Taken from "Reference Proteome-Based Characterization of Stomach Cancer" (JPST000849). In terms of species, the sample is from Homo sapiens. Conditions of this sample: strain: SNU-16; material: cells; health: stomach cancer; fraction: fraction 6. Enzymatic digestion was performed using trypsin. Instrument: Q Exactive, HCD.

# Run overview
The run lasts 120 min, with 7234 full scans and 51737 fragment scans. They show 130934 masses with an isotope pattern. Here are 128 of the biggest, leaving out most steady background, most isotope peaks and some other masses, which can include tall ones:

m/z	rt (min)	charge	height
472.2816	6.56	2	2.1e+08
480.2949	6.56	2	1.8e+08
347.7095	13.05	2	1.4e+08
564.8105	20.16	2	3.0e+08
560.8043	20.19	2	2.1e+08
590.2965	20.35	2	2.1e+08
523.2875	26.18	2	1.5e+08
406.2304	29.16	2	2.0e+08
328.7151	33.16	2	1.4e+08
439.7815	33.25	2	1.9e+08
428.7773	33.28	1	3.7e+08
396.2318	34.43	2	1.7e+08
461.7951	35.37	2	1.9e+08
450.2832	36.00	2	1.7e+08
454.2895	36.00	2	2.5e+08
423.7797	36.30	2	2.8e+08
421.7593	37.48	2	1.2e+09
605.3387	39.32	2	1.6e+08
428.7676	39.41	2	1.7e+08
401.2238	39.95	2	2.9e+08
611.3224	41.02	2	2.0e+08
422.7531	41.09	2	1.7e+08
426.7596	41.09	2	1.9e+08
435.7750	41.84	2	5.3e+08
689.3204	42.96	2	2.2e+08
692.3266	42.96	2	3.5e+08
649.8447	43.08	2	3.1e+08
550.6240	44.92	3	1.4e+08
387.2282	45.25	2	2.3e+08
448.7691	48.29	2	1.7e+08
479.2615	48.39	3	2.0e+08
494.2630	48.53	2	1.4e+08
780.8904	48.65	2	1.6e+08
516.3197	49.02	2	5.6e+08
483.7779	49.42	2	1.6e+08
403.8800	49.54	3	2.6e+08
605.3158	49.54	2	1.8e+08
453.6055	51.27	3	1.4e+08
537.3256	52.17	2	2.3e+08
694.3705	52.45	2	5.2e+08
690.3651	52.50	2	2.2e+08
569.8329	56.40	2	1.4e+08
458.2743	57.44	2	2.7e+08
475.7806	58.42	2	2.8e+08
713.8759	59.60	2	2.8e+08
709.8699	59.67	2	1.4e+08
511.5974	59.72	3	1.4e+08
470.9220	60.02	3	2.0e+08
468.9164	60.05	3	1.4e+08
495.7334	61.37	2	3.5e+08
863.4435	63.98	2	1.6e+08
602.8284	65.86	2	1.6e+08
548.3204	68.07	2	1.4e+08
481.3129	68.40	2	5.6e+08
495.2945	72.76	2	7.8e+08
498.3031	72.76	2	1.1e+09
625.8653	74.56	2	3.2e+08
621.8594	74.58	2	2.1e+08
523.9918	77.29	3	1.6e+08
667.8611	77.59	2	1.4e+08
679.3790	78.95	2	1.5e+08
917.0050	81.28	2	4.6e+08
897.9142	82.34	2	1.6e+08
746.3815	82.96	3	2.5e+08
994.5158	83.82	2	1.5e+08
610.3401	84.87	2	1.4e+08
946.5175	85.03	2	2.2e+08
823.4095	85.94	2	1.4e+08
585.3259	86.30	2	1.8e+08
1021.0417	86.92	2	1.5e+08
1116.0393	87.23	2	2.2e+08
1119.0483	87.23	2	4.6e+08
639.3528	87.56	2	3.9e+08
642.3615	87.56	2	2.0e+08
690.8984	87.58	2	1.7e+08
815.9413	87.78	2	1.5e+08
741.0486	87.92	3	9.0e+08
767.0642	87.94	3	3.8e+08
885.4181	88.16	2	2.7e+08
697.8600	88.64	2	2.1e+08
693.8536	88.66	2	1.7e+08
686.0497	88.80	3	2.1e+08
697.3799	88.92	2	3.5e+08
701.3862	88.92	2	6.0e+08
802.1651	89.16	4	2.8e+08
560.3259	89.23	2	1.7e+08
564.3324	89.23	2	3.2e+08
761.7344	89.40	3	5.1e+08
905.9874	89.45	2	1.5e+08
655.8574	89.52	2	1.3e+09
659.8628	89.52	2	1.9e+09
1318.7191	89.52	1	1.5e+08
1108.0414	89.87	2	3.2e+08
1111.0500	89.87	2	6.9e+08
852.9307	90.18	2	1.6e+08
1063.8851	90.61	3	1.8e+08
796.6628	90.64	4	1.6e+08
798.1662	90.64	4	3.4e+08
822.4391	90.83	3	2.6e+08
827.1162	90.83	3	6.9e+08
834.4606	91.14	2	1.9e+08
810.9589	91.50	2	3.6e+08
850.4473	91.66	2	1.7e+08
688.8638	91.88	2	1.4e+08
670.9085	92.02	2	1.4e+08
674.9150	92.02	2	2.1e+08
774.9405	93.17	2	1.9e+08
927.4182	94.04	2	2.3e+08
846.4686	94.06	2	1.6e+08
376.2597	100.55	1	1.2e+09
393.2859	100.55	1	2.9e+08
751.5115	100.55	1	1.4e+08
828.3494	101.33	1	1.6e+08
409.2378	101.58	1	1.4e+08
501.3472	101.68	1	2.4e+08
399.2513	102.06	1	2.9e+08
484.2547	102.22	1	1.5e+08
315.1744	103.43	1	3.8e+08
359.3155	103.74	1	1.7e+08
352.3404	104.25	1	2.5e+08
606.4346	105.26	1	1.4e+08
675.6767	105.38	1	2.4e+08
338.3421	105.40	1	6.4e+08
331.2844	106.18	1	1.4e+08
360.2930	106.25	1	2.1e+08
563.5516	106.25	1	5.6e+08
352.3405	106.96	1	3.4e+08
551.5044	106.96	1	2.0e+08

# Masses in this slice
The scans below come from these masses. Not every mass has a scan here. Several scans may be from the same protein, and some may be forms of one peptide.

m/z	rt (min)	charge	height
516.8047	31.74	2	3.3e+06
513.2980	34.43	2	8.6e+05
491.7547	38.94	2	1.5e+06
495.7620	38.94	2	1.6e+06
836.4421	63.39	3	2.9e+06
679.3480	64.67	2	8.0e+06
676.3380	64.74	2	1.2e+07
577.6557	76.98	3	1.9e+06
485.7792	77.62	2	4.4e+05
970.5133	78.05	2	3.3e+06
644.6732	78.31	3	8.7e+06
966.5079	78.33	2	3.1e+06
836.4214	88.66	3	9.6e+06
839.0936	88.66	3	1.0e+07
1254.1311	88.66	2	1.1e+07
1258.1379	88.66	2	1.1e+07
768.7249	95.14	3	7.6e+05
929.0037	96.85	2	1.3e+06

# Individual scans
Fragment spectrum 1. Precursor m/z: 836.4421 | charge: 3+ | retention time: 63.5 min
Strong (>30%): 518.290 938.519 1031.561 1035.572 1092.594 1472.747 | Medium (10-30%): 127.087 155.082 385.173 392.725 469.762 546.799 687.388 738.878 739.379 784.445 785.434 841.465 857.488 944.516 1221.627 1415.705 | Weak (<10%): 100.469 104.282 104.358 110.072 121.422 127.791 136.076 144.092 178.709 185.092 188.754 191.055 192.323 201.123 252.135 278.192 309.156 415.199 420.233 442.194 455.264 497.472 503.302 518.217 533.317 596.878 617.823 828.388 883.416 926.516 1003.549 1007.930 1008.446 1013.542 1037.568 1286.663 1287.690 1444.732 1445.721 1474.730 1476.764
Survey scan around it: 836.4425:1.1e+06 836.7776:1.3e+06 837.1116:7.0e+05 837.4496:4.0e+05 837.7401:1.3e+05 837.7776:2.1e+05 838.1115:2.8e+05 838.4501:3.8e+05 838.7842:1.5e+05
Interpreted peaks: {"278.192": "y2 +PR(+6)", "503.302": "y5 +GPA", "687.388": "y7 +PS", "784.445": "y8 +P", "392.725": "y8^2", "841.465": "y9 +G", "938.519": "y10 +P", "469.762": "y10^2", "1035.572": "y11 +P", "518.290": "y11^2", "1092.594": "y12 +G", "546.799": "y12^2", "1221.627": "y13 +E", "1476.764": "y16 +PSA", "738.878": "y16^2", "420.233": "b4", "533.317": "b5 +L", "857.488": "b8 +PNL", "944.516": "b9 +S", "1031.561": "b10 +S", "1286.663": "b13 +PSA", "1415.705": "b14 +E", "1472.747": "b15 +G", "926.516": "b9-18", "1013.542": "b10-18", "127.087": "GP-28 internal", "155.082": "GP internal", "185.092": "SP internal", "201.123": "LS internal", "252.135": "GPP internal", "309.156": "GPPG internal", "385.173": "PSAE internal", "442.194": "PSAEG internal", "739.379": "y16^2 isotope"}
Candidate: AADR(+6)LPNLSSPSAEGPPGPPSGPAPR(+6), probability 0.99

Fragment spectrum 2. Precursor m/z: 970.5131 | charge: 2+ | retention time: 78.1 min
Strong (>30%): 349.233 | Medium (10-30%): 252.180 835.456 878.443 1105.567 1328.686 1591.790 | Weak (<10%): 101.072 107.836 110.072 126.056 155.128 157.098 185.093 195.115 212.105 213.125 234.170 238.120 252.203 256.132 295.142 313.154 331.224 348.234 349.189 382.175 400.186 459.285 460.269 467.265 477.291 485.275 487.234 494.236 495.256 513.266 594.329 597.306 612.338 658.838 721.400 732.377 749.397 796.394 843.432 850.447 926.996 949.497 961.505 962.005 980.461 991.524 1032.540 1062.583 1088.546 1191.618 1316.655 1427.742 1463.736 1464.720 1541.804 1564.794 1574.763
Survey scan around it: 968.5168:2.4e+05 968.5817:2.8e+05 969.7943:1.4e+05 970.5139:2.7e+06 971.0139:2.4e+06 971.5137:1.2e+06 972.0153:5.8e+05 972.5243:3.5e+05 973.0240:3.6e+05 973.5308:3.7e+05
Interpreted peaks: {"155.128": "y1 +K(+8)", "252.180": "y2 +P", "349.233": "y3 +P", "477.291": "y4 +Q", "835.456": "y7 +PNF", "949.497": "y8 +N", "1062.583": "y9 +L", "1191.618": "y10 +E", "1328.686": "y11 +H", "1427.742": "y12 +V", "926.996": "y17^2", "185.093": "b2 +SP", "256.132": "b3 +A", "313.154": "b4 +G", "400.186": "b5 +S", "513.266": "b6 +I", "612.338": "b7 +V", "749.397": "b8 +H", "878.443": "b9 +E", "991.524": "b10 +L", "1105.567": "b11 +N", "1316.655": "b13 +PN", "658.838": "b13^2", "1463.736": "b14 +F", "732.377": "b14^2", "1591.790": "b15 +Q", "796.394": "b15^2", "234.170": "y2-18", "331.224": "y3-18", "459.285": "y4-18", "460.269": "y4-17", "238.120": "b3-18", "295.142": "b4-18", "382.175": "b5-18", "495.256": "b6-18", "594.329": "b7-18", "1088.546": "b11-17", "1574.763": "b15-17", "157.098": "a2", "485.275": "a6", "721.400": "a8", "850.447": "a9", "961.505": "precursor-18^2", "962.005": "precursor-17^2", "195.115": "PP internal", "212.105": "NP internal", "487.234": "PNFQ internal", "494.236": "HELN internal", "101.072": "Imm-Q", "110.072": "Imm-H"}
Candidate: SPAGSIVHELNPNFQPPK(+8), probability 0.99

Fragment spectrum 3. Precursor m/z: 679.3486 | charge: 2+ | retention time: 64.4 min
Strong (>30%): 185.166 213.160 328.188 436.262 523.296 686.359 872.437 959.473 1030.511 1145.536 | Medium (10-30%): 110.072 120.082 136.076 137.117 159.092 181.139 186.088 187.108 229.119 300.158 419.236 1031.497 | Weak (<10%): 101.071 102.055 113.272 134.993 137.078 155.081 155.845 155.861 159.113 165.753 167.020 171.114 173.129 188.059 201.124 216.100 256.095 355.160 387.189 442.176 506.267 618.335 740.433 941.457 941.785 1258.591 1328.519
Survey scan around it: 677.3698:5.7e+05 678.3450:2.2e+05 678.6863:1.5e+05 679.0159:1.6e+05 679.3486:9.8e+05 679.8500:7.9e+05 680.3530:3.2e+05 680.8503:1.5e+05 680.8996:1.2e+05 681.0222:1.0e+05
Interpreted peaks: {"181.139": "y1 +R(+6)", "436.262": "y4 +PGT", "523.296": "y5 +S", "686.359": "y6 +Y", "872.437": "y7 +W", "959.473": "y8 +S", "1030.511": "y9 +A", "1145.536": "y10 +D", "213.160": "b2 +VL", "328.188": "b3 +D", "419.236": "y4-17", "506.267": "y5-17", "941.457": "y8-18", "185.166": "a2", "155.081": "PG internal", "201.124": "LD-28 internal", "229.119": "LD internal", "300.158": "LDA internal", "387.189": "LDAS internal", "136.076": "Imm-Y", "159.092": "Imm-W", "137.078": "Imm-Y isotope"}
Candidate: VLDASWYSPGTR(+6), probability 0.99

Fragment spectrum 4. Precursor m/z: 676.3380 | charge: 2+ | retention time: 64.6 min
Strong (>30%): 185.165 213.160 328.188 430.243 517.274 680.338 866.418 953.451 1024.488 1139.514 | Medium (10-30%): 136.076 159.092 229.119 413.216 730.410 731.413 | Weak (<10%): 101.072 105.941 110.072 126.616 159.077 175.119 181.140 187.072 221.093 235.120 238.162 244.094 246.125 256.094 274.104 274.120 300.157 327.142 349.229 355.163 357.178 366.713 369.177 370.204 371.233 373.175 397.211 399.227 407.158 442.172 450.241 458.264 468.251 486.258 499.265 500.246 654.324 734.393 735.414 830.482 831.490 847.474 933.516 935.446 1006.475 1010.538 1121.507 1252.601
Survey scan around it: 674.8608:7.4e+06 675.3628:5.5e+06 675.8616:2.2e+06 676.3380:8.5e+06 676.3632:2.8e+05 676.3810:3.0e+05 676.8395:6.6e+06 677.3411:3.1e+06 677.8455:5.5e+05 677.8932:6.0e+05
Against scan 3, this peptide measures about 6.02 Da lighter. The peaks in common include that scan's b2 and b3. Shifted by that mass: scan 3's y1 to 175.119, y4 to 430.243, y5 to 517.274, y6 to 680.338, y7 to 866.418.
Interpreted peaks: {"175.119": "y1 +R", "430.243": "y4 +PGT", "517.274": "y5 +S", "680.338": "y6 +Y", "866.418": "y7 +W", "953.451": "y8 +S", "1024.488": "y9 +A", "1139.514": "y10 +D", "1252.601": "y11 +L", "213.160": "b2 +VL", "328.188": "b3 +D", "399.227": "b4 +A", "486.258": "b5 +S", "413.216": "y4-17", "499.265": "y5-18", "500.246": "y5-17", "935.446": "y8-18", "1006.475": "y9-18", "1121.507": "y10-18", "468.251": "b5-18", "654.324": "b6-18", "185.165": "a2", "371.233": "a4", "458.264": "a5", "159.077": "AS internal", "187.072": "DA internal", "229.119": "LD internal", "246.125": "SW-28 internal", "256.094": "DAS-18 internal", "274.104": "DAS internal", "274.120": "SW internal", "300.157": "LDA internal", "136.076": "Imm-Y", "159.092": "Imm-W"}
Candidate: VLDASWYSPGTR, probability 0.99

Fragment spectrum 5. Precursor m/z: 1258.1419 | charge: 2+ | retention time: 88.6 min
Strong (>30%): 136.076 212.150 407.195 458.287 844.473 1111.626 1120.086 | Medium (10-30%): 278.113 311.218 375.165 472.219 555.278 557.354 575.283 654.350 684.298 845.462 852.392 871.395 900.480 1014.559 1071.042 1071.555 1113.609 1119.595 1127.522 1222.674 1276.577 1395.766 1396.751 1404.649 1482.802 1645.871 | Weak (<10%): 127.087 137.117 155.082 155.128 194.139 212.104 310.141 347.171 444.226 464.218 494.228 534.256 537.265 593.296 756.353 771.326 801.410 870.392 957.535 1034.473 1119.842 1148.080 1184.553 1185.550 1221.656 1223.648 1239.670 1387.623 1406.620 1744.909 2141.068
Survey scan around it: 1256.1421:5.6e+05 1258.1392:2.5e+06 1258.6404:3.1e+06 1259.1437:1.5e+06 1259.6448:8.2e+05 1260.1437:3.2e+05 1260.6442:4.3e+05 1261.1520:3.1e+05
Interpreted peaks: {"155.128": "y1 +K(+8)", "212.150": "y2 +G", "311.218": "y3 +V", "458.287": "y4 +F", "557.354": "y5 +V", "844.473": "y8 +GTE", "957.535": "y9 +I", "1014.559": "y10 +G", "1111.626": "y11 +P", "1239.670": "y12 +Q", "1395.766": "y14 +GV", "1482.802": "y15 +S", "1645.871": "y16 +Y", "1744.909": "y17 +V", "2141.068": "y21", "1071.042": "y21^2", "1119.595": "y22^2 +P", "1148.080": "y23^2 +G", "278.113": "b3 +YGG", "375.165": "b4 +P", "472.219": "b5 +P", "684.298": "b7 +PD", "771.326": "b8 +S", "870.392": "b9 +V", "1276.577": "b13", "1404.649": "b14 +Q", "137.117": "y1-18", "194.139": "y2-18", "1221.656": "y12-18", "1222.674": "y12-17", "852.392": "b9-18", "1387.623": "b14-17", "347.171": "a4", "444.226": "a5", "127.087": "GP-28 internal", "155.082": "GP internal", "212.104": "GGP internal", "310.141": "PPD internal", "407.195": "PPPD internal", "494.228": "PPPDS internal", "555.278": "PGIGTE internal", "593.296": "PPPDSV internal", "136.076": "Imm-Y", "871.395": "b9 isotope"}
Candidate: YGGPPPDSVYSGVQPGIGTEVFVGK(+8), probability 0.99

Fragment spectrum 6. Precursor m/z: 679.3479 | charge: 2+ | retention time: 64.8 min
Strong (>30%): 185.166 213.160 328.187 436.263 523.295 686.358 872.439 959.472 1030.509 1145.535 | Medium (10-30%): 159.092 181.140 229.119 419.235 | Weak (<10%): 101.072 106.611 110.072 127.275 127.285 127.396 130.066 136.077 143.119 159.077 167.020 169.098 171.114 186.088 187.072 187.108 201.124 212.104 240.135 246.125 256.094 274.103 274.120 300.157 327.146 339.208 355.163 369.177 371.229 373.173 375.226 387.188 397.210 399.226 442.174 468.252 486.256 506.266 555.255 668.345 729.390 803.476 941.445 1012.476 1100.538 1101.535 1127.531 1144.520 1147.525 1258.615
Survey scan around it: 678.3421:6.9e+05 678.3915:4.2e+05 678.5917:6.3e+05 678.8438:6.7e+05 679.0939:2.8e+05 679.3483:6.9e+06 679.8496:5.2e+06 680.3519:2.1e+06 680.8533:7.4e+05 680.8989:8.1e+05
Same precursor as scan 3 and at about the same time. The peaks in common include that scan's y1, y4, y5, y6, y7, y8, y9 and y10.
Interpreted peaks: {"181.140": "y1 +R(+6)", "339.208": "y3 +GT", "436.263": "y4 +P", "523.295": "y5 +S", "686.358": "y6 +Y", "872.439": "y7 +W", "959.472": "y8 +S", "1030.509": "y9 +A", "1145.535": "y10 +D", "1258.615": "y11 +L", "213.160": "b2 +VL", "328.187": "b3 +D", "399.226": "b4 +A", "486.256": "b5 +S", "419.235": "y4-17", "506.266": "y5-17", "668.345": "y6-18", "1127.531": "y10-18", "468.252": "b5-18", "185.166": "a2", "371.229": "a4", "159.077": "AS internal", "187.072": "DA internal", "201.124": "LD-28 internal", "229.119": "LD internal", "246.125": "SW-28 internal", "256.094": "DAS-18 internal", "274.103": "DAS internal", "274.120": "SW internal", "300.157": "LDA internal", "387.188": "LDAS internal", "136.077": "Imm-Y", "159.092": "Imm-W"}
Candidate: VLDASWYSPGTR(+6), probability 0.99

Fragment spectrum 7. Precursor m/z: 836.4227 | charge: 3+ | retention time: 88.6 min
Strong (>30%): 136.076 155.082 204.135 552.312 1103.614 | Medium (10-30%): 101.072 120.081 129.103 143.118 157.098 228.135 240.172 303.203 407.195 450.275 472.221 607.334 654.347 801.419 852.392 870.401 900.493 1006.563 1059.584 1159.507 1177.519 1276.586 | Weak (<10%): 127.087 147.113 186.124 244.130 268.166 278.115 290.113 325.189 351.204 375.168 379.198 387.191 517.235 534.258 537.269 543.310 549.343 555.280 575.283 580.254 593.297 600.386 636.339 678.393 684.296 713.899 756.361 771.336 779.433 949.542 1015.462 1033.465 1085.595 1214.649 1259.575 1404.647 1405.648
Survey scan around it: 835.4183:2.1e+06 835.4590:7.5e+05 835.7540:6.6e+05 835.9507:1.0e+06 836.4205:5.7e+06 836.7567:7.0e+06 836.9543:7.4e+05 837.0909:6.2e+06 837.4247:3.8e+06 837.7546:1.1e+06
Relative to scan 5, the neutral mass is about 8.02 Da lighter. Shared peaks include that scan's b3, b4, b5, b7, b8, b9, b13 and b14. Shifted by that mass: scan 5's y3 to 303.203, y4 to 450.275, y5 to 549.343, y11 to 1103.614.
Interpreted peaks: {"147.113": "y1 +K", "204.135": "y2 +G", "303.203": "y3 +V", "450.275": "y4 +F", "549.343": "y5 +V", "678.393": "y6 +E", "779.433": "y7 +T", "949.542": "y9 +IG", "1006.563": "y10 +G", "1103.614": "y11 +P", "552.312": "y11^2", "278.115": "b3 +YGG", "375.168": "b4 +P", "472.221": "b5 +P", "684.296": "b7 +PD", "771.336": "b8 +S", "870.401": "b9 +V", "1033.465": "b10 +Y", "1177.519": "b12 +SG", "1276.586": "b13 +V", "1404.647": "b14 +Q", "129.103": "y1-18", "186.124": "y2-18", "1085.595": "y11-18", "543.310": "y11-18^2", "1214.649": "y12-17", "607.334": "y12-18^2", "852.392": "b9-18", "1015.462": "b10-18", "1159.507": "b12-18", "127.087": "GP-28 internal", "155.082": "GP internal", "157.098": "GV internal", "228.135": "VQ internal", "244.130": "SGV internal", "268.166": "PGI internal", "325.189": "VQP internal", "387.191": "GTEV internal", "407.195": "PPPD internal", "555.280": "PGIGTE internal", "593.297": "PPPDSV internal", "101.072": "Imm-Q", "120.081": "Imm-F", "136.076": "Imm-Y", "1405.648": "b14 isotope"}
Candidate: YGGPPPDSVYSGVQPGIGTEVFVGK, probability 0.99

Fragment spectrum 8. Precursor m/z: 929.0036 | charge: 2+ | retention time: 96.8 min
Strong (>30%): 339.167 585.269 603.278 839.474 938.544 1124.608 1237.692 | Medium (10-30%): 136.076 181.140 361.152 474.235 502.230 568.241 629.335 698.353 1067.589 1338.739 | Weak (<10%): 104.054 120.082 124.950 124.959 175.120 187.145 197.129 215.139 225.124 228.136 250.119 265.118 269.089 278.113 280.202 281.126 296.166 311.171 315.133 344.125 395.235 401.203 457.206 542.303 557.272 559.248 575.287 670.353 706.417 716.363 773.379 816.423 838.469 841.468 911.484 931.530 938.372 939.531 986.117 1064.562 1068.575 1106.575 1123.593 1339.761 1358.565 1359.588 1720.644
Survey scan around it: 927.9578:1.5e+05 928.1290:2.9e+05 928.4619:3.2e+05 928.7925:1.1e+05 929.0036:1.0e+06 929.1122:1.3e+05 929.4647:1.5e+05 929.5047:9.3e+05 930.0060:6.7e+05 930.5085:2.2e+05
Interpreted peaks: {"181.140": "y1 +R(+6)", "296.166": "y2 +D", "395.235": "y3 +V", "542.303": "y4 +F", "629.335": "y5 +S", "839.474": "y7 +PI", "938.544": "y8 +V", "1067.589": "y9 +E", "1124.608": "y10 +G", "1237.692": "y11 +I", "1338.739": "y12 +T", "225.124": "b2-17", "339.167": "b3-17", "502.230": "b4-17", "603.278": "b5-17", "716.363": "b6-17", "773.379": "b7-17", "187.145": "TI-28 internal", "197.129": "VP internal", "215.139": "TI internal", "228.136": "LN internal", "250.119": "NY-28 internal", "265.118": "YT internal", "278.113": "NY internal", "401.203": "TIGE internal", "120.082": "Imm-F", "136.076": "Imm-Y"}
Candidate: QLNYTIGEVPISFVDR(+6), probability 0.99

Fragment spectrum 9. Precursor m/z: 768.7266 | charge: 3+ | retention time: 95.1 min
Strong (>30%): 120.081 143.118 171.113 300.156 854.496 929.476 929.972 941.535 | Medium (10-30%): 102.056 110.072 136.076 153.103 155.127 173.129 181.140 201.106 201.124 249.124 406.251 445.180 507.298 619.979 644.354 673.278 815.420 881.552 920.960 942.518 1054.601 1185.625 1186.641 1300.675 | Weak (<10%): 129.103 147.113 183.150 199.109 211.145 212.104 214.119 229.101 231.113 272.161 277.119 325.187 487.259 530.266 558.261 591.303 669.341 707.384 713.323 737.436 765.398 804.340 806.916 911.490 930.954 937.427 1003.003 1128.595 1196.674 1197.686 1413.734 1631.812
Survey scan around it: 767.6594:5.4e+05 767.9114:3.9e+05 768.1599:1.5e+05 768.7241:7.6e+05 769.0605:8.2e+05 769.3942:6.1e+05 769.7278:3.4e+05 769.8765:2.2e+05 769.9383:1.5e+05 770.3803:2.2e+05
Interpreted peaks: {"181.140": "y1 +R(+6)", "406.251": "y3 +PQ", "507.298": "y4 +T", "644.354": "y5 +H", "854.496": "y7 +PI", "941.535": "y8 +S", "1054.601": "y9 +L", "1300.675": "y11 +DM", "707.384": "y12^2 +L", "815.420": "y14^2 +TD", "929.476": "y16^2 +PM", "1003.003": "y17^2 +F", "171.113": "b2 +GL", "300.156": "b3 +E", "806.916": "y14-17^2", "920.960": "y16-17^2", "153.103": "b2-18", "143.118": "a2", "272.161": "a3", "173.129": "LS-28 internal", "183.150": "PI-28 internal", "199.109": "TP internal", "201.106": "PM-28 internal", "201.124": "LS internal", "211.145": "PI internal", "229.101": "PM internal", "249.124": "EF-28 internal", "277.119": "EF internal", "487.259": "LEFP internal", "558.261": "PMTDL internal", "102.056": "Imm-E", "110.072": "Imm-H", "120.081": "Imm-F", "929.972": "y16^2 isotope"}
Candidate: GLEFPMTDLDMLSPIHTPQR(+6), probability 0.90

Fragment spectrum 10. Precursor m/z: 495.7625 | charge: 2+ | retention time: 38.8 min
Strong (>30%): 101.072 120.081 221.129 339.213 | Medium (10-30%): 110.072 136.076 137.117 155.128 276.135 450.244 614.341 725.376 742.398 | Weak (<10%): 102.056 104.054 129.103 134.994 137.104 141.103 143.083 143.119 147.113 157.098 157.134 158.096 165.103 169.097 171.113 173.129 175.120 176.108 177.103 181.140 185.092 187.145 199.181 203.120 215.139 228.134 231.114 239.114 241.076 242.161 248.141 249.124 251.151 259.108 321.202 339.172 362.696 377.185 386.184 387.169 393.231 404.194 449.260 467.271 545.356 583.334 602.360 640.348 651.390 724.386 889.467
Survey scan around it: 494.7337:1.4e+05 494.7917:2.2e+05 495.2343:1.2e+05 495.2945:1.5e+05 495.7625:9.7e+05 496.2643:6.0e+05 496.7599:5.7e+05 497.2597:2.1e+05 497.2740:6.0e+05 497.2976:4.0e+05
Interpreted peaks: {"155.128": "y1 +K(+8)", "242.161": "y2 +S", "339.213": "y3 +P", "467.271": "y4 +Q", "614.341": "y5 +F", "742.398": "y6 +Q", "889.467": "y7 +F", "249.124": "b2 +TF", "377.185": "b3 +Q", "137.117": "y1-18", "321.202": "y3-18", "449.260": "y4-18", "450.244": "y4-17", "724.386": "y6-18", "725.376": "y6-17", "362.696": "y6-18^2", "231.114": "b2-18", "221.129": "a2", "157.098": "PS-28 internal", "185.092": "PS internal", "248.141": "FQ-28 internal", "276.135": "FQ internal", "404.194": "QFQ internal", "101.072": "Imm-Q", "120.081": "Imm-F"}
Candidate: TFQFQPSK(+8), probability 0.99

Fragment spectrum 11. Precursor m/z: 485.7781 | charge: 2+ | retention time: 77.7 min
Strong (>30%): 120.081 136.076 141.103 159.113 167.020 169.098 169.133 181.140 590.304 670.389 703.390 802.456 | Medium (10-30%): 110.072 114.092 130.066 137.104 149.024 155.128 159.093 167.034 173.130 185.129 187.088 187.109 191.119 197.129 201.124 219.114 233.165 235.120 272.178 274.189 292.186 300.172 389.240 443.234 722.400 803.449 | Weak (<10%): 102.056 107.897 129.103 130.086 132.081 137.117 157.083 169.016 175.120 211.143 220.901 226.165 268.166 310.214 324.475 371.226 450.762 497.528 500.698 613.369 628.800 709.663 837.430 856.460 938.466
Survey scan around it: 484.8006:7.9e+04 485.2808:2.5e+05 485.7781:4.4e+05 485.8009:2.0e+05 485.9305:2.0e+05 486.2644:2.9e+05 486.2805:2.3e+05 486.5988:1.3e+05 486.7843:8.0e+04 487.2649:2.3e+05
Interpreted peaks: {"181.140": "y1 +R(+6)", "443.234": "y3 +FD", "590.304": "y4 +F", "703.390": "y5 +L", "802.456": "y6 +V", "169.098": "b2 +AP", "268.166": "b3 +V", "141.103": "a2", "310.214": "PVL internal", "120.081": "Imm-F"}
Candidate: APVLFFDR(+6), probability 0.99

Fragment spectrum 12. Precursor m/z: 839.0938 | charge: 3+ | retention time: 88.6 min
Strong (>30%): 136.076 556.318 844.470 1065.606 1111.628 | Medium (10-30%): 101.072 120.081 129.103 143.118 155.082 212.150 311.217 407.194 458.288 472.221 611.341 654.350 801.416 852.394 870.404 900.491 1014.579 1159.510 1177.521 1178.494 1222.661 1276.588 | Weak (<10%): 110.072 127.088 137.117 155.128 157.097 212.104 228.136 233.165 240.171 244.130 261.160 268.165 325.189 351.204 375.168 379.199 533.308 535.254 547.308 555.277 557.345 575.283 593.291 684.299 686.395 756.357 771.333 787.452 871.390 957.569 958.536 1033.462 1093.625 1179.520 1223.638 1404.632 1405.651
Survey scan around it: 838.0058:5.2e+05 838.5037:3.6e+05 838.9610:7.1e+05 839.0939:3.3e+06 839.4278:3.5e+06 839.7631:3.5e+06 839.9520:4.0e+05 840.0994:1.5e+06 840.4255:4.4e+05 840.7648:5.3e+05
The same neutral mass as scan 5, in a different charge state and at about the same time. The peaks in common include that scan's b14, y1, y2, y3, y4, y8, y10 and y11.
Interpreted peaks: {"155.128": "y1 +K(+8)", "212.150": "y2 +G", "311.217": "y3 +V", "458.288": "y4 +F", "686.395": "y6 +EV", "787.452": "y7 +T", "844.470": "y8 +G", "1014.579": "y10 +GI", "1111.628": "y11 +P", "556.318": "y11^2", "375.168": "b4", "472.221": "b5 +P", "684.299": "b7 +PD", "771.333": "b8 +S", "870.404": "b9 +V", "1033.462": "b10 +Y", "1177.521": "b12 +SG", "1276.588": "b13 +V", "1404.632": "b14 +Q", "137.117": "y1-18", "1093.625": "y11-18", "547.308": "y11-18^2", "1222.661": "y12-17", "611.341": "y12-18^2", "852.394": "b9-18", "1159.510": "b12-18", "127.088": "GP-28 internal", "129.103": "GV-28 internal", "155.082": "GP internal", "157.097": "GV internal", "212.104": "GGP internal", "228.136": "VQ internal", "244.130": "SGV internal", "268.165": "PGI internal", "325.189": "VQP internal", "407.194": "PPPD internal", "555.277": "PGIGTE internal", "593.291": "PPPDSV internal", "101.072": "Imm-Q", "120.081": "Imm-F", "136.076": "Imm-Y"}
Candidate: YGGPPPDSVYSGVQPGIGTEVFVGK(+8), probability 0.99

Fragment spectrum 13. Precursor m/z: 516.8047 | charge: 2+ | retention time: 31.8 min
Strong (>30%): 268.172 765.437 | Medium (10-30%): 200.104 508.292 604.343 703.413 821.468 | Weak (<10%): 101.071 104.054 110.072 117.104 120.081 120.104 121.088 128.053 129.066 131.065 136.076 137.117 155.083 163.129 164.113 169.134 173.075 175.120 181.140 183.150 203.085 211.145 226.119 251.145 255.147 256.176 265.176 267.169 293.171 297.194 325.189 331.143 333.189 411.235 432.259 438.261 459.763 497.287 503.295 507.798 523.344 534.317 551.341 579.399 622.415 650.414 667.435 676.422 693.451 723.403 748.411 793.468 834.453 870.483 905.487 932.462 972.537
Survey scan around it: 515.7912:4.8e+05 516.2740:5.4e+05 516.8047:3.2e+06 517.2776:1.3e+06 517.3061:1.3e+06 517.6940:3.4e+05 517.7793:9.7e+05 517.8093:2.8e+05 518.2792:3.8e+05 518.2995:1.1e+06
Interpreted peaks: {"181.140": "y1 +R(+6)", "268.172": "y2 +S", "870.483": "y7", "438.261": "b3 +R(+6)FQ", "551.341": "b4 +L", "650.414": "b5 +V", "765.437": "b6 +D", "163.129": "y1-18", "164.113": "y1-17", "251.145": "y2-17", "293.171": "b2-17", "534.317": "b4-17", "267.169": "b4-18^2", "748.411": "b6-17", "834.453": "b7-18", "523.344": "a4", "622.415": "a5", "507.798": "precursor-18^2", "508.292": "precursor-17^2", "101.071": "Imm-Q", "120.081": "Imm-F"}
Candidate: R(+6)FQLVDSR(+6), probability 0.99

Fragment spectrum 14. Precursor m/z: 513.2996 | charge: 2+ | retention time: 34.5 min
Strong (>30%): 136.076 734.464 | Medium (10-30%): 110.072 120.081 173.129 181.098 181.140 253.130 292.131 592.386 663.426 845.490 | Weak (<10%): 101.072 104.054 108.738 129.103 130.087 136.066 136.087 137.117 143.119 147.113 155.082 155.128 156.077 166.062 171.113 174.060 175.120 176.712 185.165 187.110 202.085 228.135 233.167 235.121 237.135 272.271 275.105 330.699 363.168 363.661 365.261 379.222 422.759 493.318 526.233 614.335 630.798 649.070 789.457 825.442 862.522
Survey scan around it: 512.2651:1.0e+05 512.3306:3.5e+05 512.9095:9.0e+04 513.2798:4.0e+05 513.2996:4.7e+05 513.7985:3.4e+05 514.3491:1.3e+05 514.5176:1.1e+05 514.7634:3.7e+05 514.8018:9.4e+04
Interpreted peaks: {"181.140": "y1 +R(+6)", "365.261": "y3 +AL", "493.318": "y4 +Q", "592.386": "y5 +V", "663.426": "y6 +A", "734.464": "y7 +A", "862.522": "y8 +Q", "292.131": "b2 +YQ", "363.168": "b3 +A", "845.490": "y8-17", "275.105": "b2-17", "143.119": "AV-28 internal", "171.113": "AV internal", "228.135": "VQ internal", "101.072": "Imm-Q", "136.076": "Imm-Y"}
Candidate: YQAAVQALR(+6), probability 0.90

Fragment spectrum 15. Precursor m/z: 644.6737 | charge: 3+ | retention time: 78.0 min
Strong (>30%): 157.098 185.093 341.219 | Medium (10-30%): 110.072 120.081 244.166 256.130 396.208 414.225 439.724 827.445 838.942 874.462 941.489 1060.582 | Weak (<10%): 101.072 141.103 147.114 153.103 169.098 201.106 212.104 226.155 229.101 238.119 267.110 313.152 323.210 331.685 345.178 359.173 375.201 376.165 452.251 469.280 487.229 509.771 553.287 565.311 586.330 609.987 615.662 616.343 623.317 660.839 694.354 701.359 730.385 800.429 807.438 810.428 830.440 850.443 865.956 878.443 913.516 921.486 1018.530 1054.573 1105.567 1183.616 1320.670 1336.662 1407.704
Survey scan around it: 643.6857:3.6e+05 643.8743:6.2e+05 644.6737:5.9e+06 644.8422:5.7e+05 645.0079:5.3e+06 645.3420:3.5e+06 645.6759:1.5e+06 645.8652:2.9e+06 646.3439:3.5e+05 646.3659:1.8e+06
Relative to scan 2, the neutral mass is about 8.01 Da lighter. Recurring here: scan 2's b2, b3, b4, b9 and b11. Moved by the same mass: scan 2's y1 to 147.114, y2 to 244.166, y3 to 341.219, y4 to 469.280, y7 to 827.445.
Interpreted peaks: {"147.114": "y1 +K", "244.166": "y2 +P", "341.219": "y3 +P", "469.280": "y4 +Q", "616.343": "y5 +F", "730.385": "y6 +N", "827.445": "y7 +P", "414.225": "y7^2", "941.489": "y8 +N", "1054.573": "y9 +L", "1183.616": "y10 +E", "1320.670": "y11 +H", "660.839": "y11^2", "810.428": "y14^2 +SIV", "838.942": "y15^2 +G", "874.462": "y16^2 +A", "615.662": "y17^3 +P", "185.093": "b2 +SP", "256.130": "b3 +A", "313.152": "b4 +G", "375.201": "b8^2", "878.443": "b9 +E", "439.724": "b9^2", "1105.567": "b11 +LN", "553.287": "b11^2", "226.155": "y2-18", "323.210": "y3-18", "452.251": "y4-17", "830.440": "y15-17^2", "865.956": "y16-17^2", "238.119": "b3-18", "157.098": "a2", "850.443": "a9", "141.103": "PA-28 internal", "169.098": "PA internal", "212.104": "NP internal", "267.110": "HE internal", "359.173": "PNF internal", "487.229": "PNFQ internal", "101.072": "Imm-Q", "110.072": "Imm-H", "120.081": "Imm-F"}
Candidate: SPAGSIVHELNPNFQPPK, probability 0.99

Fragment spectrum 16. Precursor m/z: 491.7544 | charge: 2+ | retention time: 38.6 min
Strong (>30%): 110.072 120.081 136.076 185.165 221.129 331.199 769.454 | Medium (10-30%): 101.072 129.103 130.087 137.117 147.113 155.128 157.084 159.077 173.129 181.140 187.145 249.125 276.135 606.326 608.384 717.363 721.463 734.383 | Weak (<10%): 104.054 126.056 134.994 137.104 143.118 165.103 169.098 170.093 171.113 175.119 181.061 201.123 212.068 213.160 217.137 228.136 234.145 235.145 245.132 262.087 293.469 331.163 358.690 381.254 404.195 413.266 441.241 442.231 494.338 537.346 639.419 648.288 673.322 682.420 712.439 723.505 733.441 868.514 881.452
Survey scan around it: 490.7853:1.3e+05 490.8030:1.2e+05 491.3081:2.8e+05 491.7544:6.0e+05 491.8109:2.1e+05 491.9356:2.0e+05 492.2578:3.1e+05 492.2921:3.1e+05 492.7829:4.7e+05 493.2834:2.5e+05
Compared with scan 10, this peptide measures about 8.02 Da lighter. Shared peaks include scan 10's b2. Shifted by that mass: that scan's y1 to 147.113, y2 to 234.145, y3 to 331.199, y5 to 606.326, y6 to 734.383.
Interpreted peaks: {"147.113": "y1 +K", "234.145": "y2 +S", "331.199": "y3 +P", "606.326": "y5 +FQ", "734.383": "y6 +Q", "881.452": "y7 +F", "249.125": "b2 +TF", "129.103": "y1-18", "130.087": "y1-17", "441.241": "y4-18", "442.231": "y4-17", "717.363": "y6-17", "358.690": "y6-18^2", "221.129": "a2", "404.195": "QFQ internal", "101.072": "Imm-Q", "120.081": "Imm-F"}
Candidate: TFQFQPSK, probability 0.99

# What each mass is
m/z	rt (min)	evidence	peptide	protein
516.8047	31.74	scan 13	R(+6)FQLVDSR(+6)	TST
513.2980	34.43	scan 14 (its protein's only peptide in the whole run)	YQAAVQALR(+6)	SHMT1 (rests on one peptide)
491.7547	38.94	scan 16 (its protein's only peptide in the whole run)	TFQFQPSK	SCARB1 (rests on one peptide)
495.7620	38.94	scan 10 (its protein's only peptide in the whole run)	TFQFQPSK(+8)	SCARB1 (rests on one peptide)
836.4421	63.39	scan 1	AADR(+6)LPNLSSPSAEGPPGPPSGPAPR(+6)	TOM1
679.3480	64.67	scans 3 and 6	VLDASWYSPGTR(+6)	TST
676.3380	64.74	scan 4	VLDASWYSPGTR	TST
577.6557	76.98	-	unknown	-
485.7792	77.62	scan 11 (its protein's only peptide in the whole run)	APVLFFDR(+6)	ABCC4 (rests on one peptide)
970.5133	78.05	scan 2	SPAGSIVHELNPNFQPPK(+8)	NARS1
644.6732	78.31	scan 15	SPAGSIVHELNPNFQPPK	NARS1
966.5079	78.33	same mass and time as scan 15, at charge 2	SPAGSIVHELNPNFQPPK	NARS1
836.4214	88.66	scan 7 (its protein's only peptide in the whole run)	YGGPPPDSVYSGVQPGIGTEVFVGK	HNRNPR (rests on one peptide)
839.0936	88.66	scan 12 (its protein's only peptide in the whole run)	YGGPPPDSVYSGVQPGIGTEVFVGK(+8)	HNRNPR (rests on one peptide)
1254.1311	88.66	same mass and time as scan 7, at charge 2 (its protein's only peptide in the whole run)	YGGPPPDSVYSGVQPGIGTEVFVGK	HNRNPR (rests on one peptide)
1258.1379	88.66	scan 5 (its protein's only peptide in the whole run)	YGGPPPDSVYSGVQPGIGTEVFVGK(+8)	HNRNPR (rests on one peptide)
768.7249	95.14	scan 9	GLEFPMTDLDMLSPIHTPQR(+6)	TOM1
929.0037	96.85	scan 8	QLNYTIGEVPISFVDR(+6)	DPM1

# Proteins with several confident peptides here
- Scans 1 and 9: 2 peptides of Target of Myb1 membrane trafficking protein (TOM1, O60784). These scans cover residues 148-167 and 453-478 of its 492 residues.
- Scans 3, 4, 6 and 13: 2 peptides of Thiosulfate sulfurtransferase (TST, Q16762). These scans cover residues 31-42 and 176-183 of its 297 residues.